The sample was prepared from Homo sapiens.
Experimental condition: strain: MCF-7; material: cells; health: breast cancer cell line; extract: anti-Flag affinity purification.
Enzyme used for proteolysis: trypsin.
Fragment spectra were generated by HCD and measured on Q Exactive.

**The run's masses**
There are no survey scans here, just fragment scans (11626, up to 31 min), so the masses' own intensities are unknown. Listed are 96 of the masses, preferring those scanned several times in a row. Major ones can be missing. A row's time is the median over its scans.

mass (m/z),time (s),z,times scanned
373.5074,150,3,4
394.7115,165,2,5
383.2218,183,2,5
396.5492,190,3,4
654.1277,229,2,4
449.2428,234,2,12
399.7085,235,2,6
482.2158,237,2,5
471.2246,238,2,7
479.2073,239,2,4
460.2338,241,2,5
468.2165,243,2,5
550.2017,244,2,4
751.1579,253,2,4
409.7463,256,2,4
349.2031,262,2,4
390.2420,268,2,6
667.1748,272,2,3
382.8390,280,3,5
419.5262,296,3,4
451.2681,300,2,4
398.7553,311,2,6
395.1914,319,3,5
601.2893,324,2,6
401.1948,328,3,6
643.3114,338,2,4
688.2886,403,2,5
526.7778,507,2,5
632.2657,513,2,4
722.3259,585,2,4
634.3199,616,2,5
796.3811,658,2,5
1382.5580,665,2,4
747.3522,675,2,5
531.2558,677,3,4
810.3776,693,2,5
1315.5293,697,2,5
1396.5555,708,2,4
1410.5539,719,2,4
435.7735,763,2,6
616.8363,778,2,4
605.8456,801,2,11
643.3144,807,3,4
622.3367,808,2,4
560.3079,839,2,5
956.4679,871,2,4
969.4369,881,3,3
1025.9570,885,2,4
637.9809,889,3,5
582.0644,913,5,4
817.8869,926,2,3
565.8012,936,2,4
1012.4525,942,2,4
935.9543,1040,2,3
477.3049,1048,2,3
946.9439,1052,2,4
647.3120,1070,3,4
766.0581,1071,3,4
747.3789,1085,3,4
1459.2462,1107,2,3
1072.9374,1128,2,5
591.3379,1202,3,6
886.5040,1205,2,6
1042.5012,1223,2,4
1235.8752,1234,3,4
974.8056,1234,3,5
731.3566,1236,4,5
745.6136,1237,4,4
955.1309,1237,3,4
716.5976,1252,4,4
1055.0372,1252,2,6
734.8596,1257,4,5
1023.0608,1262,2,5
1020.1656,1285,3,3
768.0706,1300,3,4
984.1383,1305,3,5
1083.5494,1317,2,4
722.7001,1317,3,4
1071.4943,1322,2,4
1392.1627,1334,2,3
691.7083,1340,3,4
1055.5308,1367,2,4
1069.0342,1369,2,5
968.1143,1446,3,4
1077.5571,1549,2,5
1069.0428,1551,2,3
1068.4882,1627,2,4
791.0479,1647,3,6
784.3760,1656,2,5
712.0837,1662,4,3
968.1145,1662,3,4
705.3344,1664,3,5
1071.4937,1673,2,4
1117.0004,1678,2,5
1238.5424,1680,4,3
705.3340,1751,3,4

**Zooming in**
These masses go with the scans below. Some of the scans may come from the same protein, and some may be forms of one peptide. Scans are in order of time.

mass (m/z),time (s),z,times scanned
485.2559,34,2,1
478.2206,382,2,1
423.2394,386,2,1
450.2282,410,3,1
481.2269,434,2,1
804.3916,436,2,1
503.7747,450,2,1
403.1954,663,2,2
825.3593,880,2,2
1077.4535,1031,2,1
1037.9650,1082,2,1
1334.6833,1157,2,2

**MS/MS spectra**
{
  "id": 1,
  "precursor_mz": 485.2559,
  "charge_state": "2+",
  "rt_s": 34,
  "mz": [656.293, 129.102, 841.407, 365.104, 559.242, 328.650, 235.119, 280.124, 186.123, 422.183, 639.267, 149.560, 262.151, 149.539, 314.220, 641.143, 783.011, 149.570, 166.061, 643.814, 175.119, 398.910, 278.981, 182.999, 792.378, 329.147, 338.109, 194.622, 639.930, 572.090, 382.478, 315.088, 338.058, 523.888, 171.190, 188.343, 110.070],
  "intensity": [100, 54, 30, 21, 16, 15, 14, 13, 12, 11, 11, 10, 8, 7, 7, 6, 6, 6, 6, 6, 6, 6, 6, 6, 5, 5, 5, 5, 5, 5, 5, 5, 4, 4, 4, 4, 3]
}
Candidate: KGKPHC[Carbamidomethyl]SR [confident]
From: Large ribosomal subunit protein eL6 (RPL6, Q02878)
Ion assignments: 110.070 (imm H), 175.119 (y1), 186.123 (b2), 235.119 (int PH), 262.151 (y2), 280.124 (y4++), 314.220 (b3), 328.650 (y5++), 422.183 (y3), 559.242 (y4), 639.267 (y5-NH3), 656.293 (y5), 841.407 (y7)

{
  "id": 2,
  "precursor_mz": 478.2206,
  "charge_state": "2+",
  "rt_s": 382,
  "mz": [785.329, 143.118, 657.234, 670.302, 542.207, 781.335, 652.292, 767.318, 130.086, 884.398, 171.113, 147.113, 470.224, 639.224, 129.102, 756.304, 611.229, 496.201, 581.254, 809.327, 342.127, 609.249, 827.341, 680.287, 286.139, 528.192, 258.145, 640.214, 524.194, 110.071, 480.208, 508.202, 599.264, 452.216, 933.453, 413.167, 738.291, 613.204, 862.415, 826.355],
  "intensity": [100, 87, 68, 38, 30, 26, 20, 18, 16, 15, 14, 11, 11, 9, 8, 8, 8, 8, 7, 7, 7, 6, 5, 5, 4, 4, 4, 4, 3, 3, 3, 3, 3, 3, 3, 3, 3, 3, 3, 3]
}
Candidate: AVDAETAEK + a sodium ion in place of a proton (+21.982 Da) (site open) [fairly confident]
From: Immunoglobulin G-binding protein G (spg, P06654, Streptococcus sp.), a common contaminant
Ion assignments: 129.102 (y1-H2O), 130.086 (y1-NH3), 143.118 (a2), 147.113 (y1), 171.113 (b2), 258.145 (a3), 286.139 (b3), 480.208 (a5), 508.202 (b5), 581.254 (y5-H2O), 599.264 (y5), 609.249 (b6), 652.292 (y6-H2O), 670.302 (y6), 680.287 (b7), 767.318 (y7-H2O), 781.335 (a8), 785.329 (y7), 809.327 (b8), 884.398 (y8)

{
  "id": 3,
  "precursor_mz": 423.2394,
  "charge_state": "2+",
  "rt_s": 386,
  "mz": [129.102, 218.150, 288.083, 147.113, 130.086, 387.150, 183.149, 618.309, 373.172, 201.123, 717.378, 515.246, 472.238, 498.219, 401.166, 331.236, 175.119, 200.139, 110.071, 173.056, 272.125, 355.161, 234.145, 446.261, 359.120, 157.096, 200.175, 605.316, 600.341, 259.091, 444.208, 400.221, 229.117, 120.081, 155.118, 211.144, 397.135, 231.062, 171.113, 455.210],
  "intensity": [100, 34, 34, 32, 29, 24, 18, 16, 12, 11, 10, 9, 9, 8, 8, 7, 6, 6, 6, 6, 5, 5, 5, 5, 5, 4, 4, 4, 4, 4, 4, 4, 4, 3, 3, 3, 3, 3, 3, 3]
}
Candidate: KVGDDIAK [confident]
From: Large ribosomal subunit protein uL11 (RPL12, P30050)
Ion assignments: 129.102 (y1-H2O), 130.086 (y1-NH3), 147.113 (y1), 200.139 (y2-H2O), 200.175 (a2), 201.123 (y2-NH3), 211.144 (b2-NH3), 218.150 (y2), 272.125 (int VGD), 288.083 (int GDD), 331.236 (y3), 387.150 (int VGDD), 400.221 (b4), 401.166 (int GDDI), 446.261 (y4), 498.219 (b5-NH3), 515.246 (b5), 618.309 (y6), 717.378 (y7)

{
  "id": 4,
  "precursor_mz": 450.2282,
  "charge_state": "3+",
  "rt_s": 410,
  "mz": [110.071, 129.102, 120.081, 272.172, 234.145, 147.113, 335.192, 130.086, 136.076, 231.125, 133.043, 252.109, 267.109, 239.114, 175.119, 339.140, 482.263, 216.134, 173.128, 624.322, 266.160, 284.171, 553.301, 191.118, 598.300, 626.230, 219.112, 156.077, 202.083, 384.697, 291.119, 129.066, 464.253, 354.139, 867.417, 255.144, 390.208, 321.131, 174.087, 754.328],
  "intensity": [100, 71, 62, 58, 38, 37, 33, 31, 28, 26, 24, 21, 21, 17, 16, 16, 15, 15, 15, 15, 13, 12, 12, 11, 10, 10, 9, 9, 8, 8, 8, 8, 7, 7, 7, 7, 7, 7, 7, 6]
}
Candidate: LKHEC[Carbamidomethyl]GAAFTSK [fairly confident]
From: Cullin-4B (CUL4B, Q13620) (or a close relative)
Ion assignments: 110.071 (imm H), 120.081 (imm F), 129.066 (int GA), 129.102 (y1-H2O), 130.086 (y1-NH3), 133.043 (imm C(cam)), 147.113 (y1), 191.118 (int AF-CO), 216.134 (y2-H2O), 219.112 (int AF), 234.145 (y2), 239.114 (int HE-CO), 266.160 (int KH), 267.109 (int HE), 335.192 (y3), 464.253 (y4-H2O), 482.263 (y4), 553.301 (y5), 867.417 (b8)

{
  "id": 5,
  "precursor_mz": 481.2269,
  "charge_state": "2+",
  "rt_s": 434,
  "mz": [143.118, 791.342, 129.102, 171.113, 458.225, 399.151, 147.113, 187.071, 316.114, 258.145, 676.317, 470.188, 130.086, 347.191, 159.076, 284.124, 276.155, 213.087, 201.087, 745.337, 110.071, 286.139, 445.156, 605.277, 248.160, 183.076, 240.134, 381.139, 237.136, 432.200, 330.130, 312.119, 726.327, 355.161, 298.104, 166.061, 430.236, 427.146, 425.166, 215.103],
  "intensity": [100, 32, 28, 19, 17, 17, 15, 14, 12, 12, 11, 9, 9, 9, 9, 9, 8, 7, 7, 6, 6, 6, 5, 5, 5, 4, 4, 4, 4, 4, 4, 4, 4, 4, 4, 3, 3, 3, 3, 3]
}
Against scan 2, this peptide measures about 6.01 Da heavier. The peaks in common include scan 2's b2, b3 and y1. Shifted by that mass: scan 2's y5 to 605.277, y6 to 676.317, y7 to 791.342.
Candidate: AVDAET[Formyl]AEK [fairly confident]
From: Immunoglobulin G-binding protein G (spg, P06654, Streptococcus sp.), a common contaminant
Ion assignments: 129.102 (y1-H2O), 130.086 (y1-NH3), 143.118 (a2), 147.113 (y1), 159.076 (int DA-CO), 171.113 (b2), 183.076 (int AE-H2O), 187.071 (int DA), 201.087 (int AE), 215.103 (int VD), 258.145 (a3), 276.155 (y2), 286.139 (b3), 298.104 (int DAE-H2O), 312.119 (int AET[Formyl]-H2O), 316.114 (int DAE), 330.130 (int AET[Formyl]), 347.191 (y3), 445.156 (int DAET[Formyl]), 458.225 (y4-H2O), 605.277 (y5), 676.317 (y6), 791.342 (y7)

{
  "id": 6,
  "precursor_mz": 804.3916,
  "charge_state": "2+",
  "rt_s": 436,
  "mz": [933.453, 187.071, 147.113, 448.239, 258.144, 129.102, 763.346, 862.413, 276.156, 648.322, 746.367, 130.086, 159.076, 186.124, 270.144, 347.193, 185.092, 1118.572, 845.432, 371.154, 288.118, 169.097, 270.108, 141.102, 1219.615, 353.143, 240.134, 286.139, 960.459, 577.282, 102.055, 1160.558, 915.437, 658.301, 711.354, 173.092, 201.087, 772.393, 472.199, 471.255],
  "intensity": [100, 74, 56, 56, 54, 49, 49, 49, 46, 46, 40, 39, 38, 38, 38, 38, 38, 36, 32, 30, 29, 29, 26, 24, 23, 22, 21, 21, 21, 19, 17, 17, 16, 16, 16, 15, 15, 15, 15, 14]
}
Compared with scan 5, the neutral mass is about 646.33 Da heavier. Shared peaks include that scan's y1, y2 and y3.
Candidate: GETTTK[Carbamidomethyl]AVDAETAEK [fairly confident]
From: Immunoglobulin G-binding protein G (spg, P06654, Streptococcus sp.), a common contaminant
Ion assignments: 102.055 (imm E), 129.102 (y1-H2O), 130.086 (y1-NH3), 147.113 (y1), 159.076 (a2), 173.092 (int TA), 187.071 (b2), 201.087 (int AE), 258.144 (y2-H2O), 270.108 (b3-H2O), 276.156 (y2), 286.139 (int AVD), 288.118 (b3), 347.193 (y3), 371.154 (b4-H2O), 448.239 (y4), 471.255 (int K[Carbamidomethyl]AVD), 472.199 (b5-H2O), 577.282 (y5), 648.322 (y6), 658.301 (b6-NH3), 711.354 (y13++), 746.367 (b7), 763.346 (y7), 845.432 (b8), 862.413 (y8), 915.437 (y9-H2O), 933.453 (y9), 960.459 (b9), 1118.572 (y10), 1219.615 (y11)

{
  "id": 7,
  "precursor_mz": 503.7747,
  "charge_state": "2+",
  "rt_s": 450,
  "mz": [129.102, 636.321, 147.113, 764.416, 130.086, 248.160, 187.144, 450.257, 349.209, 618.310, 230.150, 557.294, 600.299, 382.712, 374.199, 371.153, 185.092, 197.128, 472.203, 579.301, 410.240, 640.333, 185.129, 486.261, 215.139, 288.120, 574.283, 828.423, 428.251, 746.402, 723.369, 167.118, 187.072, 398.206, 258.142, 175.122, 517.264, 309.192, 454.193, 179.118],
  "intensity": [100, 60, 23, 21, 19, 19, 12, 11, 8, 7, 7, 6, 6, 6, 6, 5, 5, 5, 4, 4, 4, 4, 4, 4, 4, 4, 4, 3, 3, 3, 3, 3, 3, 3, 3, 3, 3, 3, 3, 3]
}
Candidate: [Formyl]-TLKGETTTK [fairly confident]
From: Immunoglobulin G-binding protein G (spg, P06654, Streptococcus sp.), a common contaminant
Ion assignments: 129.102 (y1-H2O), 130.086 (y1-NH3), 147.113 (y1), 187.072 (int GE), 215.139 (a2), 230.150 (y2-H2O), 248.160 (y2), 288.120 (int GET), 349.209 (y3), 374.199 (y7-NH3++), 382.712 (y7++), 410.240 (b4-H2O), 428.251 (b4), 450.257 (y4), 557.294 (b5), 579.301 (y5), 618.310 (y6-H2O), 636.321 (y6), 640.333 (b6-H2O), 746.402 (y7-H2O), 764.416 (y7)

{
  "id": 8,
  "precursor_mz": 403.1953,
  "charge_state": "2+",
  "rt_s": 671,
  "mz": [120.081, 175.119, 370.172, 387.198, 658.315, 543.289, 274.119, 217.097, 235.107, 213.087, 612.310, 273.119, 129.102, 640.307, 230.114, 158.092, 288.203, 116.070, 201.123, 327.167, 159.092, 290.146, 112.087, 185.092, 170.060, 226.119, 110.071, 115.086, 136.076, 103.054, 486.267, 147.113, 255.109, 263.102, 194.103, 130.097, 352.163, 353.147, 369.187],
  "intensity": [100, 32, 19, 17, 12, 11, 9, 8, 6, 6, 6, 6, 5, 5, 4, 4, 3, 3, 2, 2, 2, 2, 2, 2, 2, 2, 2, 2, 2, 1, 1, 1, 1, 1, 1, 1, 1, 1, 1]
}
Candidate: FS[Formyl]GVPDR [fairly confident]; else [Formyl]-FSGVPDR [doubtful]
Localization is not certain.
From: Probable non-functional immunoglobulin kappa variable 2D-24 (IGKV2D-24, A0A075B6R9) (or a close relative)
Ion assignments (best match): 112.087 (imm R-NH3), 120.081 (imm F), 158.092 (y1-NH3), 175.119 (y1), 185.092 (int PD-CO), 213.087 (int PD), 235.107 (a2), 263.102 (b2), 273.119 (y2-NH3), 290.146 (y2), 369.187 (y3-H2O), 370.172 (y3-NH3), 387.198 (y3), 486.267 (y4), 543.289 (y5), 640.307 (y6-H2O), 658.315 (y6)

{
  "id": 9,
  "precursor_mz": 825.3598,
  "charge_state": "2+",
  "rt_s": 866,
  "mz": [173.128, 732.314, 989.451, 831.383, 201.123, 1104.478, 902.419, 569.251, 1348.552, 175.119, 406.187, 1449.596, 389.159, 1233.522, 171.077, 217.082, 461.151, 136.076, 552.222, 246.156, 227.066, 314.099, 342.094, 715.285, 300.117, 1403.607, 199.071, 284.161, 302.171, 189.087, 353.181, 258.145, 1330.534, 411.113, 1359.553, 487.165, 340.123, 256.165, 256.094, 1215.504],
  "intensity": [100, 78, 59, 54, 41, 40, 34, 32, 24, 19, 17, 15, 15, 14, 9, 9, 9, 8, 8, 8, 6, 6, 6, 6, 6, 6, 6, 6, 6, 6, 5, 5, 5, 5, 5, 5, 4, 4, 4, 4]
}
Candidate: SLTS[Formyl]EDSAVYYC[Carbamidomethyl]AR [fairly confident]
Ion assignments: 136.076 (imm Y), 173.128 (a2), 175.119 (y1), 189.087 (int TS[Formyl]-CO), 199.071 (int TS[Formyl]-H2O), 201.123 (b2), 217.082 (int TS[Formyl]), 246.156 (y2), 258.145 (int SAV), 284.161 (b3-H2O), 302.171 (b3), 389.159 (y3-NH3), 406.187 (y3), 461.151 (int TS[Formyl]ED), 487.165 (int YYC[Carbamidomethyl]), 552.222 (y4-NH3), 569.251 (y4), 715.285 (y5-NH3), 732.314 (y5), 831.383 (y6), 902.419 (y7), 989.451 (y8), 1104.478 (y9), 1215.504 (y10-H2O), 1233.522 (y10), 1330.534 (y11-H2O), 1348.552 (y11), 1449.596 (y12)

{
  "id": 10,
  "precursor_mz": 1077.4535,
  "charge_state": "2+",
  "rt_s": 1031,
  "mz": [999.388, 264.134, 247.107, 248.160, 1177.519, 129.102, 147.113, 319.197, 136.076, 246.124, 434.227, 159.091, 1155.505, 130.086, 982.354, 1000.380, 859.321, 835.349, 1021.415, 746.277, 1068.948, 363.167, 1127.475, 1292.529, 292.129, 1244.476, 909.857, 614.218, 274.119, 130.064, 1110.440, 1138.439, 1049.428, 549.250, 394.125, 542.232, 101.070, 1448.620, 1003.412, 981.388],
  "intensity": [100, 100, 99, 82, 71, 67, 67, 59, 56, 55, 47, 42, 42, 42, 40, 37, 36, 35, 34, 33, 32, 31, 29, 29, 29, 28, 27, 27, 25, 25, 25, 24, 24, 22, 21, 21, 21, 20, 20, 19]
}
Candidate: QYANDNGVDGVWTYDDATK and a sodium ion in place of a proton (+21.982 Da), position not fixed by the fragments [fairly confident]
From: Immunoglobulin G-binding protein G (spg, P06654, Streptococcus sp.), a common contaminant
Ion assignments: 101.070 (a1), 129.102 (y1-H2O), 130.086 (y1-NH3), 136.076 (imm Y), 147.113 (y1), 159.091 (imm W), 248.160 (y2), 264.134 (a2), 274.119 (b2-H2O), 292.129 (b2), 319.197 (y3), 363.167 (b3), 434.227 (y4), 746.277 (b7-NH3), 835.349 (y7), 1003.412 (y8-H2O), 1021.415 (y8), 1068.948 (precursor-NH3++), 1177.519 (y10), 1292.529 (y11), 1448.620 (y13)

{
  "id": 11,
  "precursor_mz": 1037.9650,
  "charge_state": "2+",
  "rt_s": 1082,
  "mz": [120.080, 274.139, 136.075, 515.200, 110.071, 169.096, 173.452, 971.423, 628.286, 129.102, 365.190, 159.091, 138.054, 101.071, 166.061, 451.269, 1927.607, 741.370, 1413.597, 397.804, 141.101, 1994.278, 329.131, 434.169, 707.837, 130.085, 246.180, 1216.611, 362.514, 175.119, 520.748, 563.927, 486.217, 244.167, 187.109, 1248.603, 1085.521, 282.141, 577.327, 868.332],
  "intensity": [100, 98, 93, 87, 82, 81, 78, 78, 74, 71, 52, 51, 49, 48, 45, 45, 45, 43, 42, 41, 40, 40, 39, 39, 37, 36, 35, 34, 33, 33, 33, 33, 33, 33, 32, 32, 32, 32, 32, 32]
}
Candidate: [Formyl]-HPHDIIDDINSGAVEC[Carbamidomethyl]PAS [tentative]
From: Large ribosomal subunit protein uL11 (RPL12, P30050), if the peptide is right
Ion assignments: 110.071 (imm H), 166.061 (b1), 274.139 (y3), 329.131 (int C[Carbamidomethyl]PA), 434.169 (y4), 515.200 (b4), 628.286 (b5), 741.370 (b6), 971.423 (b8)

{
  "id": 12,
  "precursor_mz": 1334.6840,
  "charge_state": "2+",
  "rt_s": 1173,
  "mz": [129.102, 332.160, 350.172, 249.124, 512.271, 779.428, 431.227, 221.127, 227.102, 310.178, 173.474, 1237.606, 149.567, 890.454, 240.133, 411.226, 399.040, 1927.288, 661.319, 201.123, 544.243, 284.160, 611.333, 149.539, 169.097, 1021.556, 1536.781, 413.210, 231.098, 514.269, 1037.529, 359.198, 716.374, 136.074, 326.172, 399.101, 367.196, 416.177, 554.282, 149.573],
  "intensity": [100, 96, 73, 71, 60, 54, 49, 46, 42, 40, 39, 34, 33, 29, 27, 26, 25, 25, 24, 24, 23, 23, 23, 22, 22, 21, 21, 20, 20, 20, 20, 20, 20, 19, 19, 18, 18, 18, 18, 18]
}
Candidate: TFTVTEKPEVIDASELT[Formyl]PAVTTYK [tentative]
From: Immunoglobulin G-binding protein G (spg, P06654, Streptococcus sp.), a common contaminant, if the peptide is right
Ion assignments: 129.102 (y1-H2O), 136.074 (imm Y), 169.097 (int PA), 201.123 (int TV), 221.127 (a2), 227.102 (int PE), 231.098 (int TE), 249.124 (b2), 310.178 (y2), 326.172 (int PEV), 332.160 (b3-H2O), 350.172 (b3), 411.226 (y3), 431.227 (b4-H2O), 512.271 (y4), 554.282 (int PEVID), 611.333 (y5), 661.319 (b6-H2O), 716.374 (b13++), 779.428 (y7), 890.454 (y8-H2O), 1021.556 (y9), 1536.781 (y14)

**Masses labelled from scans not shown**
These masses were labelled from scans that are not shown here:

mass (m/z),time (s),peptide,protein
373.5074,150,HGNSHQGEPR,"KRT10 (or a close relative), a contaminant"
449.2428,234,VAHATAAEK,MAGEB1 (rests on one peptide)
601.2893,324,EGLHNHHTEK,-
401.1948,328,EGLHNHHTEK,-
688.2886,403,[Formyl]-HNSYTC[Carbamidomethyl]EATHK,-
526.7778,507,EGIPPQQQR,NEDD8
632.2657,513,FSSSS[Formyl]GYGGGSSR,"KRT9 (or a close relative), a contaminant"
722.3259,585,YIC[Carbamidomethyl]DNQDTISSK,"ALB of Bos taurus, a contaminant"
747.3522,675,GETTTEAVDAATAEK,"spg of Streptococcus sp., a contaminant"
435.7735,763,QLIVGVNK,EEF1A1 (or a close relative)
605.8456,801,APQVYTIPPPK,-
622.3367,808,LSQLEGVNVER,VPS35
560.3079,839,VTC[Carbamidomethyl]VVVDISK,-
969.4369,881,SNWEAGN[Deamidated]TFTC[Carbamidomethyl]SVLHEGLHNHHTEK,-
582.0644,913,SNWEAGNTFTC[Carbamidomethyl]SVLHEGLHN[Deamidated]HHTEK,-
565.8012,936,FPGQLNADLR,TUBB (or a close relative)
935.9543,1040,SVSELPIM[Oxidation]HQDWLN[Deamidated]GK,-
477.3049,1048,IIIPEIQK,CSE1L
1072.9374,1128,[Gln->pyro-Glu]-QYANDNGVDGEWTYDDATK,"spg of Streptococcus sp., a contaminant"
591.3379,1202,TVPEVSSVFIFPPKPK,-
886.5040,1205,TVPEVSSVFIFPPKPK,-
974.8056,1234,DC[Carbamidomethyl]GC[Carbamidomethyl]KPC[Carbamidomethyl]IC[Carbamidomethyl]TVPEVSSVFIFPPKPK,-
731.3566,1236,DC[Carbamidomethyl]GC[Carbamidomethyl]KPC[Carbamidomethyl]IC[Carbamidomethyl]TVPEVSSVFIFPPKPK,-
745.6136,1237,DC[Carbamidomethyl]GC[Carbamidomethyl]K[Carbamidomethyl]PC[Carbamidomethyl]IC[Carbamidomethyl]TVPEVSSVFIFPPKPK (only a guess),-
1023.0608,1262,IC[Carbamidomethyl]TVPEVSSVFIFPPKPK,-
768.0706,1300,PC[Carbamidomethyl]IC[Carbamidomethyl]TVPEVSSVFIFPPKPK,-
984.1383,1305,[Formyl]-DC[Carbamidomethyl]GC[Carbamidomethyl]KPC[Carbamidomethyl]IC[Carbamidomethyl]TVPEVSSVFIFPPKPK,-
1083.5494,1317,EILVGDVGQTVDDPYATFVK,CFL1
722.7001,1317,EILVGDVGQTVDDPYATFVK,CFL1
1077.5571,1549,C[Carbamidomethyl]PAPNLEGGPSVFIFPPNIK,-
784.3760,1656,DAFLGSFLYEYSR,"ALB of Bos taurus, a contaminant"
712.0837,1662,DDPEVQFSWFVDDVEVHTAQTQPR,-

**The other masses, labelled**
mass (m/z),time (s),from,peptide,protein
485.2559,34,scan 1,KGKPHC[Carbamidomethyl]SR,RPL6
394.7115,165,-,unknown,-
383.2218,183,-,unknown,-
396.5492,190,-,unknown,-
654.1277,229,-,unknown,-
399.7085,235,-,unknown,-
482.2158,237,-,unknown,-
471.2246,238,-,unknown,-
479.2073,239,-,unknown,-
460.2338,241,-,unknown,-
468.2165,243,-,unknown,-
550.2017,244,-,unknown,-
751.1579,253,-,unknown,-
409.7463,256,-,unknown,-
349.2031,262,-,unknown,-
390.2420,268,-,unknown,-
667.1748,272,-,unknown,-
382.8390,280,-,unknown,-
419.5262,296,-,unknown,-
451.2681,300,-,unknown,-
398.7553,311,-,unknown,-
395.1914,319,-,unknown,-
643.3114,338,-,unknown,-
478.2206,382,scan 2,"AVDAETAEK, carrying a sodium ion in place of a proton (+21.982 Da) at an undetermined site","spg of Streptococcus sp., a contaminant"
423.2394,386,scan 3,KVGDDIAK,RPL12
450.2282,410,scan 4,LKHEC[Carbamidomethyl]GAAFTSK,CUL4B (or a close relative)
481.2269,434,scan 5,AVDAET[Formyl]AEK,"spg of Streptococcus sp., a contaminant"
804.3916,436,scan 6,GETTTK[Carbamidomethyl]AVDAETAEK,"spg of Streptococcus sp., a contaminant"
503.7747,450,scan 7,[Formyl]-TLKGETTTK,"spg of Streptococcus sp., a contaminant"
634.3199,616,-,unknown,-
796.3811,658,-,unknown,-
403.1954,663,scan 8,FS[Formyl]GVPDR (site uncertain),IGKV2D-24 (or a close relative)
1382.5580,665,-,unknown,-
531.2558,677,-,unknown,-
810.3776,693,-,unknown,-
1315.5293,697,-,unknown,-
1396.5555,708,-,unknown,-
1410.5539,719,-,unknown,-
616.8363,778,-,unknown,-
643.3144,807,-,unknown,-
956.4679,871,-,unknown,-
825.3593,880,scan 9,SLTS[Formyl]EDSAVYYC[Carbamidomethyl]AR,-
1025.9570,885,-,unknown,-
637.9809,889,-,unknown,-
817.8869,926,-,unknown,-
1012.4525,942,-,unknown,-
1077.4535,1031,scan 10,"QYANDNGVDGVWTYDDATK and a sodium ion in place of a proton (+21.982 Da), position not fixed by the fragments","spg of Streptococcus sp., a contaminant"
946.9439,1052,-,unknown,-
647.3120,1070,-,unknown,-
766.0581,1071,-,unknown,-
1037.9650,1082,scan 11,[Formyl]-HPHDIIDDINSGAVEC[Carbamidomethyl]PAS (only a guess),"RPL12, if the peptide is right"
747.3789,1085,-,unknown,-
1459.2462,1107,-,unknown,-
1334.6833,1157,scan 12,TFTVTEKPEVIDASELT[Formyl]PAVTTYK (only a guess),"spg of Streptococcus sp., a contaminant, if the peptide is right"
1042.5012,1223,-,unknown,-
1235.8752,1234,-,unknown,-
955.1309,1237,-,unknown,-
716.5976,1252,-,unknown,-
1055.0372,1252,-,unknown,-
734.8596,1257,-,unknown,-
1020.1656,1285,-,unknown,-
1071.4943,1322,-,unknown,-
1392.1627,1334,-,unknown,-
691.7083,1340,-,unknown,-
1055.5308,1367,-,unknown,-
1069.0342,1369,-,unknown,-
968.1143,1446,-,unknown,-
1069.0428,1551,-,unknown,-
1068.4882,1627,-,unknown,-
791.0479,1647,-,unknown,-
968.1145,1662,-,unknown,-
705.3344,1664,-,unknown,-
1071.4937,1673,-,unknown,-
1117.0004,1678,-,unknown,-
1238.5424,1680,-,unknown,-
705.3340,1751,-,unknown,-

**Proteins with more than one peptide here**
- Scans 2, 5, 6, 7 and 10: 4 peptides of Immunoglobulin G-binding protein G (spg, P06654, Streptococcus sp.), a common contaminant. These scans cover residues 307-324 and 328-346 of its 448 residues. Scan 12 may belong here too.